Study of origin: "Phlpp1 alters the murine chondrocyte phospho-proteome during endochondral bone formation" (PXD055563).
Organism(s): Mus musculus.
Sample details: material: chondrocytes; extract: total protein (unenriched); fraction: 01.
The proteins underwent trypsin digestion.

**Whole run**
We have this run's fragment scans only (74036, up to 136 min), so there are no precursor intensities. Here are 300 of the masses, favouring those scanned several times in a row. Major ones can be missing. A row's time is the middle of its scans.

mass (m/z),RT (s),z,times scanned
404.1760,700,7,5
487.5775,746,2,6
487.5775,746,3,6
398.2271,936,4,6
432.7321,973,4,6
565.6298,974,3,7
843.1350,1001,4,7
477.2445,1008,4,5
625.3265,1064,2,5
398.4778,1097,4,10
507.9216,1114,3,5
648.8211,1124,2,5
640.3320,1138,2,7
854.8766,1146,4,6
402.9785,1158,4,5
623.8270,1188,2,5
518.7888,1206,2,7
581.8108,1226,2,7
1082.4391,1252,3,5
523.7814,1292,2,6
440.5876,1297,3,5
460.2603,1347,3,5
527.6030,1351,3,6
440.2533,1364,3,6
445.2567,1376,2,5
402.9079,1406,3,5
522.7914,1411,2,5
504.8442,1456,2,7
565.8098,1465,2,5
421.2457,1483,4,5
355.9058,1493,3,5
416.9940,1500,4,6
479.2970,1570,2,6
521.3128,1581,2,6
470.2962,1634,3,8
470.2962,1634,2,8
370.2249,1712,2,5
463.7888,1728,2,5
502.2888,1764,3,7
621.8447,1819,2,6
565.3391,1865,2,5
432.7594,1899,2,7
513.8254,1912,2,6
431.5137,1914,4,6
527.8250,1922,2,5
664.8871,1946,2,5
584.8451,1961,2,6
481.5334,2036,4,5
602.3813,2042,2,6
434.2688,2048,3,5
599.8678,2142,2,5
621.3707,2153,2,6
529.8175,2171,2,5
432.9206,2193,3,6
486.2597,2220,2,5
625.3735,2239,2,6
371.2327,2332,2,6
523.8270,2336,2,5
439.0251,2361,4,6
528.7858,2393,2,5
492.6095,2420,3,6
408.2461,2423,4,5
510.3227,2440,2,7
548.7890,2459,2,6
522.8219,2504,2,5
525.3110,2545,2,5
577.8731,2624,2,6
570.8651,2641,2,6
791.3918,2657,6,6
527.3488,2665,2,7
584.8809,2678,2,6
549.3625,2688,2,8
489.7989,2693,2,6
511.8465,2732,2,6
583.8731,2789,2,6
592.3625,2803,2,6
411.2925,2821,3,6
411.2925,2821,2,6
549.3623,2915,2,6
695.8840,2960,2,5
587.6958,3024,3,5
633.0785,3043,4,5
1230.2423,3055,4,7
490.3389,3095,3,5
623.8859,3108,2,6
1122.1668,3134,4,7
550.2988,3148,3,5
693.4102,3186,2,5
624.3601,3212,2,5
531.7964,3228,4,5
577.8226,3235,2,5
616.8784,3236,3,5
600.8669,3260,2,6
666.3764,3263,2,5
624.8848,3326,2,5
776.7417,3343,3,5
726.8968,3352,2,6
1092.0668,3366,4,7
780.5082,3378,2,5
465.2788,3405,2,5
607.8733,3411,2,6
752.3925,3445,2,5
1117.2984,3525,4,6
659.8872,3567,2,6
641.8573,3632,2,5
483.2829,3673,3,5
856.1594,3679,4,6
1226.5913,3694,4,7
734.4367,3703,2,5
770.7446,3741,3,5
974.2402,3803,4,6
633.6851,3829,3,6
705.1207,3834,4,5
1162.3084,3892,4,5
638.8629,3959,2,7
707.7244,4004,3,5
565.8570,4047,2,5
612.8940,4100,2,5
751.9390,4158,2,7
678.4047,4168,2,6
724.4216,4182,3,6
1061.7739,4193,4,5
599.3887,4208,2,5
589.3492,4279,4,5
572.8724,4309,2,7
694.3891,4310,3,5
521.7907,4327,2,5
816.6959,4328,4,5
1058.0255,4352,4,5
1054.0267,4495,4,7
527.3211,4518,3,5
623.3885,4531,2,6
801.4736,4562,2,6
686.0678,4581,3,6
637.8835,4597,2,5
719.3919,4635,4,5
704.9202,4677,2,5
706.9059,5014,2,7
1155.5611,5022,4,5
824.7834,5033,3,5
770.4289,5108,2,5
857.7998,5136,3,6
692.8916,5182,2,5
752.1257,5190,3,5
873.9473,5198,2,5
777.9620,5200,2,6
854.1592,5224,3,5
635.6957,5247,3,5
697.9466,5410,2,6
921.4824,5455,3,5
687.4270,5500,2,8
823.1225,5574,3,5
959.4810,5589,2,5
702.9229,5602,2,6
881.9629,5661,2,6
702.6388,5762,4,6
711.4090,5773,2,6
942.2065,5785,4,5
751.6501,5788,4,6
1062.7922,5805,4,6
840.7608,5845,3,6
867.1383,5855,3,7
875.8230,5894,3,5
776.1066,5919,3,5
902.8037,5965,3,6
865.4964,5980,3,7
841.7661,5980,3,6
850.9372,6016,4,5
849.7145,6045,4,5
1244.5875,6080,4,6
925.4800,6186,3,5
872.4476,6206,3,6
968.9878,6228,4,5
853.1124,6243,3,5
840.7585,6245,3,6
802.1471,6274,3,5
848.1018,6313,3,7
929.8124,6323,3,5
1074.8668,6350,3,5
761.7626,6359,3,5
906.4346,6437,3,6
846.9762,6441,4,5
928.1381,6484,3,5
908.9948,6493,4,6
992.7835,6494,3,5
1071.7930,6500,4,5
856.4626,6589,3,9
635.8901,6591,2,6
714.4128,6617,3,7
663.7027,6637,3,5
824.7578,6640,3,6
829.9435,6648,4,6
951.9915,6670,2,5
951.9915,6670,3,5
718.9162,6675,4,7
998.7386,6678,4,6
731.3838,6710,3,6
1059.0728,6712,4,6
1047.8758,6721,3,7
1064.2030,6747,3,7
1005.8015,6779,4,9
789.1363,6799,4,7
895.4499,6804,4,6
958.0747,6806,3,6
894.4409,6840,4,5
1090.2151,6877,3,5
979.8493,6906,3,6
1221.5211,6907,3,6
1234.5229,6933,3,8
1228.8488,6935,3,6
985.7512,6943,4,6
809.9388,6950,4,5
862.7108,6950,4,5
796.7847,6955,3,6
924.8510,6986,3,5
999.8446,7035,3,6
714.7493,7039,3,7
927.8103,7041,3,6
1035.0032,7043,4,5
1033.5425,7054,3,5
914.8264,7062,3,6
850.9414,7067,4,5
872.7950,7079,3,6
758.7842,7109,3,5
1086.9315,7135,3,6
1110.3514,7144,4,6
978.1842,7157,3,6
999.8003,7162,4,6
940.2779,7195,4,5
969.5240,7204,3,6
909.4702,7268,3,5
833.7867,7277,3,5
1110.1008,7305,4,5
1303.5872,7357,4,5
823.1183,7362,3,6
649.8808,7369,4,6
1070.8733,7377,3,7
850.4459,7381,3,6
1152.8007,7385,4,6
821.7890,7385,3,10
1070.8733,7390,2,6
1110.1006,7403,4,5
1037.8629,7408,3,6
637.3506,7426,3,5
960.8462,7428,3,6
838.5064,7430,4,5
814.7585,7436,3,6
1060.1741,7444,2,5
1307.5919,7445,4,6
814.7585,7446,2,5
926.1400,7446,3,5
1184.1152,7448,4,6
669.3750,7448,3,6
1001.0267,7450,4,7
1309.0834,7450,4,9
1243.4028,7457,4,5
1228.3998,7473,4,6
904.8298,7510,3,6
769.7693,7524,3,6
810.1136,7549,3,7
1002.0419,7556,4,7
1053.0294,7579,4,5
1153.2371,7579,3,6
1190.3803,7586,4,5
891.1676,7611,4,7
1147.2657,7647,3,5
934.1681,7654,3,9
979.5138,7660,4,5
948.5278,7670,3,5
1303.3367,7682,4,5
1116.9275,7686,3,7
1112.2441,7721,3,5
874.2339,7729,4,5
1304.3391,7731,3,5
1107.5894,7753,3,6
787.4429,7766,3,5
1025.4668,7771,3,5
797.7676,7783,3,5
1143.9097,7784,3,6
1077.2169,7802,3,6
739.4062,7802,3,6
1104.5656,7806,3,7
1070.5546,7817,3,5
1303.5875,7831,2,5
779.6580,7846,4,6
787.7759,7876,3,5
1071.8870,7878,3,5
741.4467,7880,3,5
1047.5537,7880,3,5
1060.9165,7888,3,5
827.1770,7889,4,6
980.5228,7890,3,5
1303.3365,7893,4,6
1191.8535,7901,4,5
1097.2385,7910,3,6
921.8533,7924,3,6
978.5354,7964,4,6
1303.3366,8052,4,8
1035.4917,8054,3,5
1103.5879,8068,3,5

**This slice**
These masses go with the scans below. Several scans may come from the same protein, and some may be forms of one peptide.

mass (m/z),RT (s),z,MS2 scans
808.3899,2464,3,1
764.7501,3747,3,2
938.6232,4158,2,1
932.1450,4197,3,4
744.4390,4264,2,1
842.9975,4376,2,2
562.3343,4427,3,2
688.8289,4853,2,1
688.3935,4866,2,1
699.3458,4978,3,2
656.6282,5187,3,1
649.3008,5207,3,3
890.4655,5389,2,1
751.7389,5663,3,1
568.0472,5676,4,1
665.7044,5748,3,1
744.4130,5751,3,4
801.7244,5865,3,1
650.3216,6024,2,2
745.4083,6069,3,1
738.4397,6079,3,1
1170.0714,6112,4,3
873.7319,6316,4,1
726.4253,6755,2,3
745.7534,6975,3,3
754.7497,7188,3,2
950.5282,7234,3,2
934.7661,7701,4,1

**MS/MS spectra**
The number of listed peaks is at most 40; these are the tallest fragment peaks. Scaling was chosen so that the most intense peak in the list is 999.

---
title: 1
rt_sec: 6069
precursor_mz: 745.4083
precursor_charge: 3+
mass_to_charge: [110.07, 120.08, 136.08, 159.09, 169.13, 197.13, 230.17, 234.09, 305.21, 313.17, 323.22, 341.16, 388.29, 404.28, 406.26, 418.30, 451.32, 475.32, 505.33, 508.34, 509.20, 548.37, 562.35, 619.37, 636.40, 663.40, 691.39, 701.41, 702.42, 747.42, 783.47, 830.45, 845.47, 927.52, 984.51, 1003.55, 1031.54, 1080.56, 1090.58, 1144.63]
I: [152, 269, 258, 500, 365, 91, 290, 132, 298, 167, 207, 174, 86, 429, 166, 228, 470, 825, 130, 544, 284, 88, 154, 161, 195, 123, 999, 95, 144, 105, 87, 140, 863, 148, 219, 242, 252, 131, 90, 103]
Leading candidate: [+304.2071]-TVGEPGWLYGSFQGK[+304.2071] (0.99)
Fragment annotation: 120.08 F immonium, 136.08 Y immonium, 159.09 W immonium, 305.21 tag ion, 341.16 internal-PGW, 406.26 b1+, 451.32 y1+, 505.33 b2+, 508.34 y2+, 562.35 b3+, 619.37 y3-NH3+, 636.40 y3+, 663.40 a4+, 691.39 b4+, 783.47 y4+, 845.47 b6+, 927.52 y6+, 1003.55 a7+, 1031.54 b7+, 1090.58 y7+, 1144.63 b8+

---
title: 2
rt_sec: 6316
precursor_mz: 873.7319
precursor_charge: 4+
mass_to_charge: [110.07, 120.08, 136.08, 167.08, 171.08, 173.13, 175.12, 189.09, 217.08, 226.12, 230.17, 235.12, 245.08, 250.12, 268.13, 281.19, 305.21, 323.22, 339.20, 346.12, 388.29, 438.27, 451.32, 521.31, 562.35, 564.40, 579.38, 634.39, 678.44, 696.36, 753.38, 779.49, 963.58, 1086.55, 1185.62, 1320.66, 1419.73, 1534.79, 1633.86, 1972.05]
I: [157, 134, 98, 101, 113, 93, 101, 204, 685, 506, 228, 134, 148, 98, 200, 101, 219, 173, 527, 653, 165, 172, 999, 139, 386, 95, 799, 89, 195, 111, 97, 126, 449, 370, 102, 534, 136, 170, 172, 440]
Leading candidate: TDELPQLVTLPHPNLHGPEILDVPSTVQK[+304.2071] (0.90)
Fragment annotation: 110.07 H immonium, 189.09 a2+, 217.08 b2+, 226.12 internal-PQ, 235.12 internal-PH, 245.08 internal-DE, 305.21 tag ion, 339.20 internal-LPQ, 346.12 b3+, 438.27 internal-PQLV, 451.32 y1+, 562.35 y2-NH3+, 579.38 y2+, 678.44 y3+, 696.36 internal-PHPNLH, 779.49 y4+, 963.58 y6+

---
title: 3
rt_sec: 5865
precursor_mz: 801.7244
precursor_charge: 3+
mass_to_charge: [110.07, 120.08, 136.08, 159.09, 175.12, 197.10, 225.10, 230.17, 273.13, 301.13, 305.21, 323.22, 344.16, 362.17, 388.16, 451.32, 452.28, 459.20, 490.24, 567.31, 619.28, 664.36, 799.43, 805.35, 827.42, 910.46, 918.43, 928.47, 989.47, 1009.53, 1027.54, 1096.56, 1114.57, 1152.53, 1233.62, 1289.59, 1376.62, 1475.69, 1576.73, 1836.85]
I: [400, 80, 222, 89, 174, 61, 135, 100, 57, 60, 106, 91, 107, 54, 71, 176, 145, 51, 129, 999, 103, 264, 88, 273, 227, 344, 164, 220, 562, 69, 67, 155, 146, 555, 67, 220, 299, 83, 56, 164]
Leading candidate: [+304.2071]-FDPYTVSHYAIGEEWER (0.99)
Fragment annotation: 110.07 H immonium, 120.08 F immonium, 136.08 Y immonium, 159.09 W immonium, 175.12 y1+, 197.10 internal-SH-CO, 225.10 internal-SH, 273.13 internal-HY-CO, 301.13 internal-HY, 305.21 tag ion, 344.16 internal-PYT-H2O, 362.17 internal-PYT, 388.16 internal-SHY, 452.28 b1+, 459.20 internal-SHYA, 490.24 y3+, 567.31 b2+, 619.28 y4+, 664.36 b3+, 799.43 a4+, 805.35 y6+, 827.42 b4+, 910.46 b5-H2O+, 918.43 y7+, 928.47 b5+, 989.47 y8+, 1009.53 b6-H2O+, 1027.54 b6+, 1096.56 b7-H2O+, 1114.57 b7+, 1152.53 y9+, 1233.62 b8-H2O+, 1289.59 y10+, 1376.62 y11+, 1475.69 y12+, 1576.73 y13+, 1836.85 y15+

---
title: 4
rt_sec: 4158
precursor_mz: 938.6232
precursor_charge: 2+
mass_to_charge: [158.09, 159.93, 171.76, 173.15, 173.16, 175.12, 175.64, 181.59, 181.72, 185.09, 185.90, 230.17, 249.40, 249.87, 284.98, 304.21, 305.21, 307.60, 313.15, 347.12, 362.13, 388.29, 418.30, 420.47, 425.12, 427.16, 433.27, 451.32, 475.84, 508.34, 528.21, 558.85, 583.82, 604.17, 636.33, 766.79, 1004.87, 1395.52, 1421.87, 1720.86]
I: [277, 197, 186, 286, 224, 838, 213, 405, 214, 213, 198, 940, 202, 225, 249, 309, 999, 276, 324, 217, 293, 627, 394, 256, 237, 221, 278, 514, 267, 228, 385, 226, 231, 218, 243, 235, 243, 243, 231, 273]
Leading candidate: unassigned

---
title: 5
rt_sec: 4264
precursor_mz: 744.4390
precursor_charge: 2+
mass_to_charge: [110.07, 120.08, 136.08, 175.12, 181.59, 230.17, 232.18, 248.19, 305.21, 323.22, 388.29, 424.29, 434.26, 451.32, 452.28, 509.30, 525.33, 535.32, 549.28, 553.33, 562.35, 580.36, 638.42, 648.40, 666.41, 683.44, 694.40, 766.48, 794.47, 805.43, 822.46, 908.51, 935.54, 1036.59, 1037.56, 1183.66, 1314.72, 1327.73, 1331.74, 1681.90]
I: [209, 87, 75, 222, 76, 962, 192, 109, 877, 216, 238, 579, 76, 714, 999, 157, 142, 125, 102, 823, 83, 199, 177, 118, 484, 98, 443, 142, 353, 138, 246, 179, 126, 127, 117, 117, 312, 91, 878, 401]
Leading candidate: [+304.2071]-FTLQNEK[+304.2071] (0.99)
Fragment annotation: 120.08 F immonium, 305.21 tag ion, 424.29 a1+, 451.32 y1+, 452.28 b1+, 525.33 a2+, 535.32 b2-H2O+, 553.33 b2+, 562.35 y2-H2O+, 580.36 y2+, 638.42 a3+, 648.40 b3-H2O+, 666.41 b3+, 694.40 y3+, 766.48 a4+, 794.47 b4+, 805.43 y4-NH3+, 822.46 y4+, 908.51 b5+, 935.54 y5+, 1036.59 y6+, 1037.56 b6+

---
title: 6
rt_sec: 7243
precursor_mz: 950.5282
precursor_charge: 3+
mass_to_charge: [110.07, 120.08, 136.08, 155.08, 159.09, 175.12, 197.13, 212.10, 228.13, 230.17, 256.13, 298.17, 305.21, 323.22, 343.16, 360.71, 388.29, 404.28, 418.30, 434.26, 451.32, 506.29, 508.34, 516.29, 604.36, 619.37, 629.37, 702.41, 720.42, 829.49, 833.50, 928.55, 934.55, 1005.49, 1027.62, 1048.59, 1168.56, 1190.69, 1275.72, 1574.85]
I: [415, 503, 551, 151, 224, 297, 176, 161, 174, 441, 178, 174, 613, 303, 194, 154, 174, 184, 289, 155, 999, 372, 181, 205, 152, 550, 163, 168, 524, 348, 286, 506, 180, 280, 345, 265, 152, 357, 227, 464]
Leading candidate: [+304.2071]-NSITLTNLNPGTEYVVSIIAVNGR (0.99)
Fragment annotation: 136.08 Y immonium, 155.08 internal-PG, 175.12 y1+, 212.10 internal-NP, 228.13 internal-NL, 256.13 internal-PGT, 305.21 tag ion, 506.29 b2+, 516.29 y5+, 619.37 b3+, 629.37 y6+, 702.41 b4-H2O+, 720.42 b4+, 829.49 y8+, 833.50 b5+, 928.55 y9+, 934.55 b6+, 1027.62 y10+, 1048.59 b7+, 1190.69 y11+, 1275.72 b9+, 1574.85 y15+

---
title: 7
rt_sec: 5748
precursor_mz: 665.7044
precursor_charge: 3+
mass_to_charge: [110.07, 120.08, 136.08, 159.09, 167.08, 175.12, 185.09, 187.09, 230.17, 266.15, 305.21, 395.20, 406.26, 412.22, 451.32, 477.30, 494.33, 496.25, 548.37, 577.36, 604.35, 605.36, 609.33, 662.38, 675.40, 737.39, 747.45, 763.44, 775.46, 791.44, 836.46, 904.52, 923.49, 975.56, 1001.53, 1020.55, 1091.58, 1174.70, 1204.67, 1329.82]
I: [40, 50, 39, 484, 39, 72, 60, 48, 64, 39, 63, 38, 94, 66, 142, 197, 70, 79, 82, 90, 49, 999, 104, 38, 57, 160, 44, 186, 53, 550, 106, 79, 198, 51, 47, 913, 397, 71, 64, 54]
Leading candidate: [+304.2071]-TAQWIAPSVQLTGYR (0.99)
Fragment annotation: 136.08 Y immonium, 159.09 W immonium, 167.08 internal-PS-H2O, 175.12 y1+, 185.09 internal-PS, 305.21 tag ion, 395.20 y3+, 406.26 b1+, 412.22 internal-PSVQ, 477.30 b2+, 496.25 y4+, 577.36 a3+, 605.36 b3+, 609.33 y5+, 737.39 y6+, 763.44 a4+, 791.44 b4+, 836.46 y7+, 904.52 b5+, 923.49 y8+, 975.56 b6+, 1020.55 y9+, 1091.58 y10+, 1204.67 y11+

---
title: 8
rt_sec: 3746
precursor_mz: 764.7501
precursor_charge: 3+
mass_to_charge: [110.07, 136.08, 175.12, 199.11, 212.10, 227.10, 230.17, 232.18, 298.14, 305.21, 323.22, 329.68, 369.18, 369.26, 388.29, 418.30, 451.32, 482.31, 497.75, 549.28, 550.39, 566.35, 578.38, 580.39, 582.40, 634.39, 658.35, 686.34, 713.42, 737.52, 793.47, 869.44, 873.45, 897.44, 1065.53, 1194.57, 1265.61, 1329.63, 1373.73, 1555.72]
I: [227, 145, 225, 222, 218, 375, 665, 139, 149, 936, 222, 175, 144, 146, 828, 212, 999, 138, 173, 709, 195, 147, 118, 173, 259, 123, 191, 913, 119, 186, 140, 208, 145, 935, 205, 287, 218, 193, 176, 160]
Leading candidate: [+304.2071]-K[+304.2071]PEPEETC[+57.0215]FDK[+304.2071] (0.99)
Fragment annotation: 305.21 tag ion, 369.26 b1++, 451.32 y1+, 482.31 b3++, 566.35 y2+, 713.42 y3+, 737.52 b1+, 873.45 y4+, 1329.63 y8+, 1555.72 y10+

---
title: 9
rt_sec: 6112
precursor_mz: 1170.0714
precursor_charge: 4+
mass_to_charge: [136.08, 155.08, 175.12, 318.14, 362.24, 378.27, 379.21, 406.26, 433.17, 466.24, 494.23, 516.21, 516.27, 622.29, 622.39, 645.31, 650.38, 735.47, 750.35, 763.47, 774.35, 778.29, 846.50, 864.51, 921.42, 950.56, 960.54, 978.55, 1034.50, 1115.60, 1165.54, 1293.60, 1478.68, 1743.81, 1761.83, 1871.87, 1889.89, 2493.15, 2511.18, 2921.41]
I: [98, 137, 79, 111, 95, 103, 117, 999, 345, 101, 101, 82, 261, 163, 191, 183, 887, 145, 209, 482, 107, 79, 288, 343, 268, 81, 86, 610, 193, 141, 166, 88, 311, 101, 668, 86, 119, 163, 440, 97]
Leading candidate: [+304.2071]-TPFITNPGYDTEN[+0.9840]GIQLPGTTHQQPSVGQQMIFEEHGFR (0.85)
Fragment annotation: 136.08 Y immonium, 155.08 internal-PG, 175.12 y1+, 318.14 internal-PGY, 378.27 a1+, 379.21 y3+, 406.26 b1+, 433.17 internal-PGYD, 494.23 internal-PGTTH, 516.27 y4+, 622.29 internal-PGTTHQ, 622.39 a3+, 645.31 y5+, 650.38 b3+, 735.47 a4+, 763.47 b4+, 774.35 y6+, 846.50 b5-H2O+, 864.51 b5+, 921.42 y7+, 950.56 a6+, 960.54 b6-H2O+, 978.55 b6+, 1034.50 y8+, 1115.60 b8-NH3+, 1165.54 y9+, 1293.60 y10+, 1478.68 y12+, 1743.81 y15-H2O+, 1761.83 y15+, 1871.87 y16-H2O+, 1889.89 y16+, 2493.15 y22-H2O+, 2511.18 y22+

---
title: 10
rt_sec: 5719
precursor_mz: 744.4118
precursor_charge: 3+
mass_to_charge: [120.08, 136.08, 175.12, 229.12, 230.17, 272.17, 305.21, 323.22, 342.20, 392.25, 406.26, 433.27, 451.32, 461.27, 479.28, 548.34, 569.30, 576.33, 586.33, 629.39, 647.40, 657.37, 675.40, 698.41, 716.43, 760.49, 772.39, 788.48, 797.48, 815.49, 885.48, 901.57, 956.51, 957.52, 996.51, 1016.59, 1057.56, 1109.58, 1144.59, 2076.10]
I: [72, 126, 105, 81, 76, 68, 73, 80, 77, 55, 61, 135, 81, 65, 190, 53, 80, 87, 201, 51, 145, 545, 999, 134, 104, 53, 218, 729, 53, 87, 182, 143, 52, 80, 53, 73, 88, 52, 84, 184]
Leading candidate: [+304.2071]-SSPVIIDASTAIDAPSNLR (0.99)
Fragment annotation: 175.12 y1+, 229.12 internal-ID, 305.21 tag ion, 342.20 internal-IID, 392.25 b1+, 461.27 b2-H2O+, 479.28 b2+, 548.34 a3+, 569.30 y5-NH3+, 576.33 b3+, 586.33 y5+, 647.40 a4+, 657.37 y6+, 675.40 b4+, 760.49 a5+, 772.39 y7+, 788.48 b5+, 885.48 y8+, 901.57 b6+, 956.51 y9+, 1016.59 b7+, 1057.56 y10+, 1144.59 y11+

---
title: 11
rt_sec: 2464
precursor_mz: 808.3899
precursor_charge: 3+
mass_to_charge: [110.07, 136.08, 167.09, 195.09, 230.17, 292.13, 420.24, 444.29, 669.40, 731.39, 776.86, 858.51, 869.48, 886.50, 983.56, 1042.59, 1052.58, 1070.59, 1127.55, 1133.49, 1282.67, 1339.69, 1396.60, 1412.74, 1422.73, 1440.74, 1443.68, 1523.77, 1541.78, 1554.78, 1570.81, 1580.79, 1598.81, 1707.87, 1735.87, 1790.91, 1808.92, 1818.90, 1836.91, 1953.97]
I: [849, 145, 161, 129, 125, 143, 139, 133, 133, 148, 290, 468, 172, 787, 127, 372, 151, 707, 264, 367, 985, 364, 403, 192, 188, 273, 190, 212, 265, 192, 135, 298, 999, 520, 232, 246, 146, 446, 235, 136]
Leading candidate: [+304.2071]-RPGAAEPSPDGTTGHTYNQY (0.99)
Fragment annotation: 110.07 H immonium, 136.08 Y immonium, 167.09 internal-GH-CO, 195.09 internal-GH, 292.13 y2-H2O+, 669.40 b4-NH3+, 858.51 a6+, 869.48 b6-NH3+, 886.50 b6+, 983.56 b7+, 1042.59 a8+, 1052.58 b8-H2O+, 1070.59 b8+, 1282.67 b10+, 1339.69 b11+, 1412.74 a12+, 1422.73 b12-H2O+, 1440.74 b12+, 1523.77 b13-H2O+, 1541.78 b13+, 1570.81 a14+, 1580.79 b14-H2O+, 1598.81 b14+, 1707.87 a15+, 1735.87 b15+, 1808.92 a16+, 1818.90 b16-H2O+, 1836.91 b16+

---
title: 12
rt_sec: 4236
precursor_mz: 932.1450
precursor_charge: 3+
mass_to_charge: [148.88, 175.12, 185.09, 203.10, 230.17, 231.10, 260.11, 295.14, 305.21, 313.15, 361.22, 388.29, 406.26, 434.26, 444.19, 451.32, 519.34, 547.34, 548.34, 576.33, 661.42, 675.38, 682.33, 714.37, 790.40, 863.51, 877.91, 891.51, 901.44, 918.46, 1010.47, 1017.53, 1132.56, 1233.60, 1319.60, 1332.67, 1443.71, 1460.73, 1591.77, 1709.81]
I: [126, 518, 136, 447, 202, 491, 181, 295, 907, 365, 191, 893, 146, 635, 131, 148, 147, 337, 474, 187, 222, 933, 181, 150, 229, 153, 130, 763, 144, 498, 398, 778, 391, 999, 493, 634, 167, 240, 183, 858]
Leading candidate: TEIDK[+304.2071]PSQMQVTDVQDNSISVR (0.99)
Fragment annotation: 175.12 y1+, 185.09 internal-PS, 203.10 a2+, 231.10 b2+, 260.11 internal-QM, 295.14 internal-PSQ-H2O, 305.21 tag ion, 313.15 internal-PSQ, 361.22 y3+, 444.19 internal-PSQM, 548.34 internal-DK[+304.2071], 661.42 internal-IDK[+304.2071], 675.38 y6+, 790.40 y7+, 863.51 a5+, 891.51 b5+, 901.44 y8-NH3+, 918.46 y8+, 1017.53 y9+, 1132.56 y10+, 1233.60 y11+, 1332.67 y12+, 1443.71 y13-NH3+, 1460.73 y13+, 1591.77 y14+

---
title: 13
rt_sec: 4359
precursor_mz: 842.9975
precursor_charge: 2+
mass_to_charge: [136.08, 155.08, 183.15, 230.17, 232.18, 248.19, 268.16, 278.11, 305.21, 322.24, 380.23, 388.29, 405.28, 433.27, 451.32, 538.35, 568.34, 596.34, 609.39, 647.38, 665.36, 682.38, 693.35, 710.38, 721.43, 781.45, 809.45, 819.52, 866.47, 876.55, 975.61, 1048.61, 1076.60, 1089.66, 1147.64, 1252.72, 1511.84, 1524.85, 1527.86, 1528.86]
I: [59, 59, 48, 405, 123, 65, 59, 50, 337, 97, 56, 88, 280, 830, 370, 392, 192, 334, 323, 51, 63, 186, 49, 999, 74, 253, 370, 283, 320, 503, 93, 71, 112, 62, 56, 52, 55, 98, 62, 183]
Leading candidate: [+304.2071]-QYNVGPLASK[+304.2071] (0.99)
Fragment annotation: 136.08 Y immonium, 155.08 internal-GP, 268.16 internal-GPL, 278.11 internal-YN, 305.21 tag ion, 405.28 a1+, 433.27 b1+, 451.32 y1+, 538.35 y2+, 568.34 a2+, 596.34 b2+, 609.39 y3+, 682.38 a3+, 693.35 b3-NH3+, 710.38 b3+, 781.45 a4+, 809.45 b4+, 819.52 y5+, 866.47 b5+, 876.55 y6+, 975.61 y7+, 1048.61 a7+, 1076.60 b7+, 1089.66 y8+, 1147.64 b8+, 1252.72 y9+

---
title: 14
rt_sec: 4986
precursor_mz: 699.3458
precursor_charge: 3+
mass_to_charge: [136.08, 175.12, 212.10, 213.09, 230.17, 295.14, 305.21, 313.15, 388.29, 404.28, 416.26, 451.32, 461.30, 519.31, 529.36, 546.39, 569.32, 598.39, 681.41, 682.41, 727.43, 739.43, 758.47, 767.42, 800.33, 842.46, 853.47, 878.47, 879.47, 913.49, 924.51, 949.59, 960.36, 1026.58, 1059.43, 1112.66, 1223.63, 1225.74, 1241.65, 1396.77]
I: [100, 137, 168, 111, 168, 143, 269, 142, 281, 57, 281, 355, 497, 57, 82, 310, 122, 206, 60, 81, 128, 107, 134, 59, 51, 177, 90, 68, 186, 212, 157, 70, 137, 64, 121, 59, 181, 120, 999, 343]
Leading candidate: [+304.2071]-TYLGNALVC[+57.0215]TC[+57.0215]YGGSR (0.99)
Fragment annotation: 136.08 Y immonium, 175.12 y1+, 305.21 tag ion, 569.32 b2+, 682.41 b3+, 739.43 b4+, 800.33 y7+, 853.47 b5+, 924.51 b6+, 960.36 y8+, 1059.43 y9+

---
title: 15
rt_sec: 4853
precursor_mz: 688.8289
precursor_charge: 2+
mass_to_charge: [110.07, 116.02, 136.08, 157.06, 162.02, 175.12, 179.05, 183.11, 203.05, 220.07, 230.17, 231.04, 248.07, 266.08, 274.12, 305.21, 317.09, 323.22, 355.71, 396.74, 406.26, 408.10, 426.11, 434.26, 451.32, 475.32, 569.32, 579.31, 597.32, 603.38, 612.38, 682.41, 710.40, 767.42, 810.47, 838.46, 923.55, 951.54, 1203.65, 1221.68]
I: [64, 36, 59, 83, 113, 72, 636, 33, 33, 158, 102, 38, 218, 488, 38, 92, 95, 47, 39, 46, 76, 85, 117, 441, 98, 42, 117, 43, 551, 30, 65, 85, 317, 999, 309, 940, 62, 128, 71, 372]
Leading candidate: [+304.2071]-EYLGAIC[+57.0215]SC[+57.0215] (0.99)
Fragment annotation: 136.08 Y immonium, 179.05 y1+, 248.07 y2-H2O+, 266.08 y2+, 274.12 internal-IC[+57.0215], 305.21 tag ion, 406.26 a1+, 408.10 y3-H2O+, 426.11 y3+, 434.26 b1+, 569.32 a2+, 579.31 b2-H2O+, 597.32 b2+, 682.41 a3+, 710.40 b3+, 767.42 b4+, 810.47 a5+, 838.46 b5+, 923.55 a6+, 951.54 b6+

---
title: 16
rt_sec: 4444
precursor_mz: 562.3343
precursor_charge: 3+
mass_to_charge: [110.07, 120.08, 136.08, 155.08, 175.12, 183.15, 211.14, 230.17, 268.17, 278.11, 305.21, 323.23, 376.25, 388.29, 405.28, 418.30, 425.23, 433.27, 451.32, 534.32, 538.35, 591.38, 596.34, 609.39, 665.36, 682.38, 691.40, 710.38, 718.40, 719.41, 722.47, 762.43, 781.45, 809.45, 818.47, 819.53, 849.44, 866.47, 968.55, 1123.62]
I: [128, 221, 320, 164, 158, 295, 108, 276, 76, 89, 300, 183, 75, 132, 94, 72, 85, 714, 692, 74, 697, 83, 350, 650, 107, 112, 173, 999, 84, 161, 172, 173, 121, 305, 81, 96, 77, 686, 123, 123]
Same neutral mass as scan 13, in a different charge state. The peaks in common include that scan's b2+, b3+, b4+, b5+, y1+, y2+, y3+ and y5+.
Leading candidate: [+304.2071]-QYNVGPLASK[+304.2071] (0.99)
Fragment annotation: 136.08 Y immonium, 155.08 internal-GP, 183.15 internal-PL-CO, 211.14 internal-PL, 268.17 internal-GPL, 278.11 internal-YN, 305.21 tag ion, 405.28 a1+, 433.27 b1+, 451.32 y1+, 538.35 y2+, 591.38 y3-H2O+, 596.34 b2+, 609.39 y3+, 682.38 a3+, 710.38 b3+, 722.47 y4+, 781.45 a4+, 809.45 b4+, 819.53 y5+, 849.44 b5-NH3+, 866.47 b5+

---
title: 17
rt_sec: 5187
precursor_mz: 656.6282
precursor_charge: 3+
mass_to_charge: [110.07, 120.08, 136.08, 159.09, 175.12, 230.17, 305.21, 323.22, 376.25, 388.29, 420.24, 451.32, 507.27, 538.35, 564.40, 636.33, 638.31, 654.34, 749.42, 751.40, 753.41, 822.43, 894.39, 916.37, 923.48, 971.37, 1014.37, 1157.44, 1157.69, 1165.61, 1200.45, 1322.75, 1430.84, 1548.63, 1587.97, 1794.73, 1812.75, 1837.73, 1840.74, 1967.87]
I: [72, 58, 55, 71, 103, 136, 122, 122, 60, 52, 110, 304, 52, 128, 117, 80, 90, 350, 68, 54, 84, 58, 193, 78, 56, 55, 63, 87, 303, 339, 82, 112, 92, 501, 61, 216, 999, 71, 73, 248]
Leading candidate: [+304.2071]-DSMIWDC[+57.0215]TC[+57.0215]IGAGR with a sodium ion in place of a proton (+21.982 Da); the site is not settled (0.40)
Fragment annotation: 159.09 W immonium, 175.12 y1+, 305.21 tag ion, 420.24 b1+, 507.27 b2+, 638.31 b3+, 751.40 b4+, 894.39 y8+, 1014.37 y9-NH3+, 1200.45 y10-NH3+, 1548.63 y13+, 1967.87 precursor+

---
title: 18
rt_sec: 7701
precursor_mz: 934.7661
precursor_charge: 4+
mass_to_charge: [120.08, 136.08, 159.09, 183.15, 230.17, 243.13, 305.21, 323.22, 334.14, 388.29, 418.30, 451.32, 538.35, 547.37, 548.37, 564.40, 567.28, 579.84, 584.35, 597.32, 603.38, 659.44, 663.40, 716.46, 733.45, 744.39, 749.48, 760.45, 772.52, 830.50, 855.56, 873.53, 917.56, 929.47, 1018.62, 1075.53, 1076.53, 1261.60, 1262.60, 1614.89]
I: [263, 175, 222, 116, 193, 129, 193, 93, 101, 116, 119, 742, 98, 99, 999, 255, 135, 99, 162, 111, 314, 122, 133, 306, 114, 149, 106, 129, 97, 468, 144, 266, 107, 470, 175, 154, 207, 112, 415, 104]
Leading candidate: [+304.2071]-NALLQSNLSQTQLATIWTLADIDGDGQLK[+304.2071] (0.60)
Fragment annotation: 159.09 W immonium, 305.21 tag ion, 451.32 y1+, 564.40 y2+, 603.38 b3+, 716.46 b4+, 749.48 y4+
Probable co-eluting peptide: [+304.2071]-EYFGQFGEIEAIELPIDPK[+304.2071], 3+, precursor 935.17. Ions: 548.37 y2+, 597.32 b2+, 663.40 y3+, 744.39 b3+, 873.53 y5+, 929.47 b5+, 1076.53 b6+, 1262.60 b8+

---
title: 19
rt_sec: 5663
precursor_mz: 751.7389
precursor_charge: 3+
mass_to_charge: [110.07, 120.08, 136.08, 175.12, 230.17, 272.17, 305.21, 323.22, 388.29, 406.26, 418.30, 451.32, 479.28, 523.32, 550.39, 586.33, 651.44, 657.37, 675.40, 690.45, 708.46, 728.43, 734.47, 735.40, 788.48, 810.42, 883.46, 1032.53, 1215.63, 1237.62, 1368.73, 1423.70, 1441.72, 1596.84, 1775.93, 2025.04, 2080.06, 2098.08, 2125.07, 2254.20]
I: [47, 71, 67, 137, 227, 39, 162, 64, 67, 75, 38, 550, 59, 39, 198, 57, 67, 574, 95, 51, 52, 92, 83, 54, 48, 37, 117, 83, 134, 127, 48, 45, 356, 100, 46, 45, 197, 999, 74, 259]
Leading candidate: [+304.2071]-SSPVIIDASTAIDAPSNLR with a sodium ion in place of a proton (+21.982 Da); the site is not settled (0.40)
Fragment annotation: 175.12 y1+, 305.21 tag ion, 479.28 b2+, 586.33 y5+, 657.37 y6+, 675.40 b4+, 788.48 b5+, 1215.63 y12+, 1368.73 b11+, 1596.84 b13+

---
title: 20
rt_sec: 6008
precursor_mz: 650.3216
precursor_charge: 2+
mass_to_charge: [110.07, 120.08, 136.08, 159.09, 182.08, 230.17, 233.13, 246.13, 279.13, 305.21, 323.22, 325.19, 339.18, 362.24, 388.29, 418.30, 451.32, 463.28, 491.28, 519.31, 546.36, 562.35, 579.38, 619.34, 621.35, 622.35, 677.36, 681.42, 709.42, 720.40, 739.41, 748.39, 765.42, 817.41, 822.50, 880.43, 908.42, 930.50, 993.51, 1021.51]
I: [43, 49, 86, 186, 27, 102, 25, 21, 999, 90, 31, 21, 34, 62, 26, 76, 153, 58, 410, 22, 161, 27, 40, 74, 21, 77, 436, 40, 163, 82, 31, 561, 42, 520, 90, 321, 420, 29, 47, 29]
Leading candidate: [+304.2071]-GEWAC[+57.0215]IPY (0.99)
Fragment annotation: 136.08 Y immonium, 159.09 W immonium, 182.08 y1+, 279.13 y2+, 305.21 tag ion, 362.24 b1+, 463.28 a2+, 491.28 b2+, 677.36 b3+, 720.40 a4+, 748.39 b4+, 880.43 a5+, 908.42 b5+, 993.51 a6+, 1021.51 b6+

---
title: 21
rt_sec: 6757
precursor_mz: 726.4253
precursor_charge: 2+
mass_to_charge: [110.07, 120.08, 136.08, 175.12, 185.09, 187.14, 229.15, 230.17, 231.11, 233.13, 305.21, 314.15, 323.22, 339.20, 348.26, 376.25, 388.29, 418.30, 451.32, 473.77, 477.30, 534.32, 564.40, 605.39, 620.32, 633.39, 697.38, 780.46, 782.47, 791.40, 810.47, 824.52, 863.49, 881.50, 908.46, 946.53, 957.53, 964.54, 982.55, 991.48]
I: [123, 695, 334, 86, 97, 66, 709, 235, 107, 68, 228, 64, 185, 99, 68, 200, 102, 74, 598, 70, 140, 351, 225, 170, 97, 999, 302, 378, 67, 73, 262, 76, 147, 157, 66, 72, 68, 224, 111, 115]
Leading candidate: [+304.2071]-ATGVFTTLQPL (0.99)
Fragment annotation: 120.08 F immonium, 229.15 y2+, 305.21 tag ion, 339.20 y3-H2O+, 348.26 a1+, 376.25 b1+, 477.30 b2+, 534.32 b3+, 605.39 a4+, 633.39 b4+, 780.46 b5+, 863.49 b6-H2O+, 881.50 b6+, 957.53 y9-H2O+, 964.54 b7-H2O+, 982.55 b7+

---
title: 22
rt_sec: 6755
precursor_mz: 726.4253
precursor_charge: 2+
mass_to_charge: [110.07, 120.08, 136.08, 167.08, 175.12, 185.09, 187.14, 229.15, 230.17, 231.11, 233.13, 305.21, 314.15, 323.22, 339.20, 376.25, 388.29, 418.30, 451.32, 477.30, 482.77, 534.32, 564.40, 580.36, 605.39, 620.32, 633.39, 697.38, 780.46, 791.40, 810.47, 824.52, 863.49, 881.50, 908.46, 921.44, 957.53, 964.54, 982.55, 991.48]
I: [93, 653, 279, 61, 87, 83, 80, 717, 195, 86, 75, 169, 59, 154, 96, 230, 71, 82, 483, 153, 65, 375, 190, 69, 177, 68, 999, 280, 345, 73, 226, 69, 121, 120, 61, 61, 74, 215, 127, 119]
Same precursor as scan 21 and at about the same time. Shared peaks include that scan's b1+, b2+, b3+, b4+, b5+, b6+, b7+ and y2+.
Leading candidate: [+304.2071]-ATGVFTTLQPL (0.99)
Fragment annotation: 120.08 F immonium, 229.15 y2+, 305.21 tag ion, 339.20 y3-H2O+, 376.25 b1+, 477.30 b2+, 534.32 b3+, 605.39 a4+, 633.39 b4+, 780.46 b5+, 863.49 b6-H2O+, 881.50 b6+, 957.53 y9-H2O+, 964.54 b7-H2O+, 982.55 b7+

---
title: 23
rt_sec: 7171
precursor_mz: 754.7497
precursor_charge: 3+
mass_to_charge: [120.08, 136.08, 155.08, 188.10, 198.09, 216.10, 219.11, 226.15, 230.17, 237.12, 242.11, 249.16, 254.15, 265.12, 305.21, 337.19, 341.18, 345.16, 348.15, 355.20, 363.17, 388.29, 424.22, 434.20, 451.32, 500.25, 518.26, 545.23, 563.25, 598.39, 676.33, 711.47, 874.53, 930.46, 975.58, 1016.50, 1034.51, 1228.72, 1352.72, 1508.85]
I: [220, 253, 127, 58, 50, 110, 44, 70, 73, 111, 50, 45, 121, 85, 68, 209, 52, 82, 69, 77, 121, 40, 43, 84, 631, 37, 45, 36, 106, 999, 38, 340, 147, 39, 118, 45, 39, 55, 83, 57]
Leading candidate: NTFAEITGLSPGVTYLFK[+304.2071] (0.99)
Fragment annotation: 120.08 F immonium, 136.08 Y immonium, 155.08 internal-PG, 188.10 a2+, 198.09 b2-H2O+, 216.10 b2+, 219.11 internal-FA, 237.12 internal-TY-CO, 242.11 internal-SPG, 254.15 internal-PGV, 265.12 internal-TY, 305.21 tag ion, 341.18 internal-SPGV, 345.16 b3-H2O+, 348.15 internal-FAE, 355.20 internal-GLSP, 363.17 b3+, 434.20 b4+, 451.32 y1+, 518.26 internal-PGVTY, 545.23 b5-H2O+, 563.25 b5+, 598.39 y2+, 676.33 b6+, 711.47 y3+, 874.53 y4+, 930.46 b9-NH3+, 975.58 y5+, 1016.50 b10-H2O+, 1034.51 b10+, 1228.72 y8+

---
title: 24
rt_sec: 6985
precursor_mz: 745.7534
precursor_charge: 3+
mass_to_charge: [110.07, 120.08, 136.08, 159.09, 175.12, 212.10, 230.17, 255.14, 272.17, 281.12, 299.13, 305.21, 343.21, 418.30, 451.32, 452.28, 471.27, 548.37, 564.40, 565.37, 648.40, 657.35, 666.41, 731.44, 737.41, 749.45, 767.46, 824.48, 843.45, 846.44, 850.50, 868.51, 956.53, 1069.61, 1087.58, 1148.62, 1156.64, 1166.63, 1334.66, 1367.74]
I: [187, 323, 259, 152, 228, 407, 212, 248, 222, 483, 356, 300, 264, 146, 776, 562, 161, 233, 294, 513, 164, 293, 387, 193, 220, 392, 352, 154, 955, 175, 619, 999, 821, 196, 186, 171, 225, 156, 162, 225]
Leading candidate: [+304.2071]-FLTTTPNSLLVSWQAPR (0.99)
Fragment annotation: 120.08 F immonium, 159.09 W immonium, 175.12 y1+, 212.10 internal-PN, 255.14 y2-NH3+, 272.17 y2+, 281.12 internal-PNS-H2O, 299.13 internal-PNS, 305.21 tag ion, 343.21 y3+, 452.28 b1+, 471.27 y4+, 565.37 b2+, 648.40 b3-H2O+, 657.35 y5+, 666.41 b3+, 749.45 b4-H2O+, 767.46 b4+, 843.45 y7+, 850.50 b5-H2O+, 868.51 b5+, 956.53 y8+, 1069.61 y9+, 1148.62 b8-H2O+, 1156.64 y10+, 1166.63 b8+, 1367.74 y12+

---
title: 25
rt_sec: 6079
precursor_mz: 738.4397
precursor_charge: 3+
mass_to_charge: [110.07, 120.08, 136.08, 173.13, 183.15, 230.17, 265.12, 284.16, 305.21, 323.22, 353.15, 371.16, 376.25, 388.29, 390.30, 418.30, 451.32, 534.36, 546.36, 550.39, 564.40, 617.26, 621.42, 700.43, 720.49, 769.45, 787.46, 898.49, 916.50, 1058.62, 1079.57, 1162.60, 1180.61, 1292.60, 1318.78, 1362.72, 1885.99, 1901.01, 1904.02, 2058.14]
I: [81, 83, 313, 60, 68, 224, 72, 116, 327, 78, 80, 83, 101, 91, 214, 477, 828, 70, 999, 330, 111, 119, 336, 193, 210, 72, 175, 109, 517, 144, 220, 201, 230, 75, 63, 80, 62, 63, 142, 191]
Leading candidate: [+304.2071]-LQPGSEYTVTLVAVK[+304.2071] (0.99)
Fragment annotation: 136.08 Y immonium, 265.12 internal-YT, 305.21 tag ion, 371.16 internal-PGSE, 390.30 a1+, 418.30 b1+, 451.32 y1+, 546.36 b2+, 550.39 y2+, 621.42 y3+, 700.43 b4+, 720.49 y4+, 769.45 b5-H2O+, 787.46 b5+, 916.50 b6+, 1079.57 b7+, 1162.60 b8-H2O+, 1180.61 b8+, 1362.72 b10-H2O+

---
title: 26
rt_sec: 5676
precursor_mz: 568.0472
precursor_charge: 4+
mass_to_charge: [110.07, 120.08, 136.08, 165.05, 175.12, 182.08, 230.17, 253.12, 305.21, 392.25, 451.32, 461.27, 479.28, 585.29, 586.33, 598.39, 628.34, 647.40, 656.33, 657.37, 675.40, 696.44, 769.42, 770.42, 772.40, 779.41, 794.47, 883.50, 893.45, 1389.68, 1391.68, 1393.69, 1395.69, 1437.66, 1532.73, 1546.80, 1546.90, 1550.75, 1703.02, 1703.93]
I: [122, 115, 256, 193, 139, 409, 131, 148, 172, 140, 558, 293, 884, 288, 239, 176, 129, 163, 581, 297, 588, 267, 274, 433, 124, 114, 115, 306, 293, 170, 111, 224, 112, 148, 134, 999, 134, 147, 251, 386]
Leading candidate: [+304.2071]-SSPVIIDASTAIDAPSNLR with a calcium ion in place of two protons (+37.947 Da); the site is not settled (0.40)
Fragment annotation: 175.12 y1+, 305.21 tag ion, 392.25 b1+, 461.27 b2-H2O+, 479.28 b2+, 586.33 y5+, 647.40 a4+, 657.37 y6+, 675.40 b4+, 772.40 y7+

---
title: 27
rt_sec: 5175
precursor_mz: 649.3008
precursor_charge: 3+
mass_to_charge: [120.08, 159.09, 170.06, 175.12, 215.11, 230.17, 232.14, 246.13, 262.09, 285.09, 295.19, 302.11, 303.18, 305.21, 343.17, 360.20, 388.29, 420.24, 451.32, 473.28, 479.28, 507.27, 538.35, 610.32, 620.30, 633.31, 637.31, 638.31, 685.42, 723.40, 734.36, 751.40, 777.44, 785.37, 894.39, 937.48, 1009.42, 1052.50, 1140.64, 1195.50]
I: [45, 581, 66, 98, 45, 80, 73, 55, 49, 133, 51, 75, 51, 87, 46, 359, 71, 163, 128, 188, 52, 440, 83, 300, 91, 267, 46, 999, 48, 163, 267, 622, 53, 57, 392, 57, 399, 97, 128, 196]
Leading candidate: [+304.2071]-DSMIWDC[+57.0215]TC[+57.0215]IGAGR (0.99)
Fragment annotation: 159.09 W immonium, 175.12 y1+, 215.11 y2-NH3+, 232.14 y2+, 262.09 internal-C[+57.0215]T, 302.11 internal-WD, 303.18 y3+, 305.21 tag ion, 343.17 y4-NH3+, 360.20 y4+, 420.24 b1+, 473.28 y5+, 479.28 a2+, 507.27 b2+, 610.32 a3+, 620.30 b3-H2O+, 633.31 y6+, 638.31 b3+, 723.40 a4+, 734.36 y7+, 751.40 b4+, 894.39 y8+, 937.48 b5+, 1009.42 y9+, 1052.50 b6+, 1195.50 y10+

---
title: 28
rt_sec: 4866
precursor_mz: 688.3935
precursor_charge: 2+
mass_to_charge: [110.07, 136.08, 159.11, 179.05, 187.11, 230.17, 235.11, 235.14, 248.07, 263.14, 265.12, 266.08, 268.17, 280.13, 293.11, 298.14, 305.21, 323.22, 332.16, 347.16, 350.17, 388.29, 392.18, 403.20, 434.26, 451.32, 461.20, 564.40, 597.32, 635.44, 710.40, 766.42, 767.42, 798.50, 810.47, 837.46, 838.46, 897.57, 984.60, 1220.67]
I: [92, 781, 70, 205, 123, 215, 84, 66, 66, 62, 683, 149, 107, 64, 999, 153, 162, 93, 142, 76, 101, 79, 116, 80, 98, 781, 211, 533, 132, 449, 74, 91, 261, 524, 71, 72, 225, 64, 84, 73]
Leading candidate: YEVSVYALK[+304.2071] (0.99)
Fragment annotation: 136.08 Y immonium, 159.11 internal-VS-CO, 187.11 internal-VS, 235.11 internal-YA, 235.14 internal-VY-CO, 263.14 internal-VY, 265.12 a2+, 293.11 b2+, 305.21 tag ion, 332.16 internal-SVY-H2O, 350.17 internal-SVY, 392.18 b3+, 451.32 y1+, 461.20 b4-H2O+, 564.40 y2+, 635.44 y3+, 798.50 y4+, 897.57 y5+, 984.60 y6+

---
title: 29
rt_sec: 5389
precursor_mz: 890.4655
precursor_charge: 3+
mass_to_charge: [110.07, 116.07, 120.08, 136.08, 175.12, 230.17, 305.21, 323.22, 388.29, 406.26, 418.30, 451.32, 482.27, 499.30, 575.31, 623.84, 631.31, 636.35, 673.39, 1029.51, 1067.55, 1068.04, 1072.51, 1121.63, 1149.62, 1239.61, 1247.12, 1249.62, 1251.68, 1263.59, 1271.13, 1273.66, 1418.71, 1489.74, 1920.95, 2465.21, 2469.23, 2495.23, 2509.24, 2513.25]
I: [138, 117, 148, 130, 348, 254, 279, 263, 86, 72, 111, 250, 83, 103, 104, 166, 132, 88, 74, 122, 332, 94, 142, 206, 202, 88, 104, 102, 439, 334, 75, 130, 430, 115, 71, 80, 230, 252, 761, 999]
Leading candidate: [+304.2071]-TETITGFQVDAIPANGQTPVQR with a sodium ion in place of a proton (+21.982 Da); the site is not settled (0.40)
Fragment annotation: 120.08 F immonium, 175.12 y1+, 305.21 tag ion, 406.26 b1+, 482.27 y4-NH3+, 499.30 y4+, 636.35 b3+, 1067.55 y10+, 1068.04 y20++, 1251.68 y12+, 1418.71 b10+, 1489.74 b11+, 1920.95 y18+

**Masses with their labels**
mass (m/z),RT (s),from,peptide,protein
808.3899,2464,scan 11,[+304.2071]-RPGAAEPSPDGTTGHTYNQY,Fn1
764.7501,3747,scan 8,[+304.2071]-K[+304.2071]PEPEETC[+57.0215]FDK[+304.2071],Fn1
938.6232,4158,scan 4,unknown,-
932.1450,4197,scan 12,TEIDK[+304.2071]PSQMQVTDVQDNSISVR,Fn1
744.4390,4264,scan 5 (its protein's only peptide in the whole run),[+304.2071]-FTLQNEK[+304.2071],Plscr1 (rests on one peptide)
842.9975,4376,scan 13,[+304.2071]-QYNVGPLASK[+304.2071],Fn1
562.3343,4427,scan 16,[+304.2071]-QYNVGPLASK[+304.2071],Fn1
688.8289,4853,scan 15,[+304.2071]-EYLGAIC[+57.0215]SC[+57.0215],Fn1
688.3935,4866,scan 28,YEVSVYALK[+304.2071],Fn1
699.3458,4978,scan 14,[+304.2071]-TYLGNALVC[+57.0215]TC[+57.0215]YGGSR,Fn1
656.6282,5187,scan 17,[+304.2071]-DSMIWDC[+57.0215]TC[+57.0215]IGAGR + a sodium ion in place of a proton (+21.982 Da) (site open) (only a guess),"Fn1, if the peptide is right"
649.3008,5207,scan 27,[+304.2071]-DSMIWDC[+57.0215]TC[+57.0215]IGAGR,Fn1
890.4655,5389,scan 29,[+304.2071]-TETITGFQVDAIPANGQTPVQR with a sodium ion in place of a proton (+21.982 Da) (unlocalised) (only a guess),"Fn1, if the peptide is right"
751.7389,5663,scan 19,[+304.2071]-SSPVIIDASTAIDAPSNLR with a sodium ion in place of a proton (+21.982 Da); the site is not settled (only a guess),"Fn1, if the peptide is right"
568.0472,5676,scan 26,"[+304.2071]-SSPVIIDASTAIDAPSNLR and a calcium ion in place of two protons (+37.947 Da), position not fixed by the fragments (only a guess)","Fn1, if the peptide is right"
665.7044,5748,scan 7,[+304.2071]-TAQWIAPSVQLTGYR,Fn1
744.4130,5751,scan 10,[+304.2071]-SSPVIIDASTAIDAPSNLR,Fn1
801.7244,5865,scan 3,[+304.2071]-FDPYTVSHYAIGEEWER,Fn1
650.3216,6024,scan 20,[+304.2071]-GEWAC[+57.0215]IPY,Fn1
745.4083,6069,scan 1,[+304.2071]-TVGEPGWLYGSFQGK[+304.2071],Itsn2
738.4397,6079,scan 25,[+304.2071]-LQPGSEYTVTLVAVK[+304.2071],Fn1
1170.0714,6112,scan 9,[+304.2071]-TPFITNPGYDTEN[+0.9840]GIQLPGTTHQQPSVGQQMIFEEHGFR,Fn1
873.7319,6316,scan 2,TDELPQLVTLPHPNLHGPEILDVPSTVQK[+304.2071],Fn1
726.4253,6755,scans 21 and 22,[+304.2071]-ATGVFTTLQPL,Fn1
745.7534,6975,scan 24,[+304.2071]-FLTTTPNSLLVSWQAPR,Fn1
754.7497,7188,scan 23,NTFAEITGLSPGVTYLFK[+304.2071],Fn1
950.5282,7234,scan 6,[+304.2071]-NSITLTNLNPGTEYVVSIIAVNGR,Fn1
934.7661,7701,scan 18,[+304.2071]-NALLQSNLSQTQLATIWTLADIDGDGQLK[+304.2071] (uncertain),"Itsn2, if the peptide is right"

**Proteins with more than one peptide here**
- Scans 2, 3, 6, 7, 8, 9, 10, 11, 12, 13, 14, 15, 16, 20, 21, 22, 23, 24, 25, 27 and 28: 19 peptides of Fibronectin (Fn1, P11276). These scans cover residues 69-84, 91-101, 118-131, 504-511, 958-975, 1040-1049, 1055-1069, 1077-1087, 1501-1524, 1630-1651, 1829-1843, 1878-1886, 1982-2017, 2081-2148, 2297-2313, 2401-2409 and 2425-2444 of its 2477 residues. Scans 17, 19, 26 and 29 may belong here too.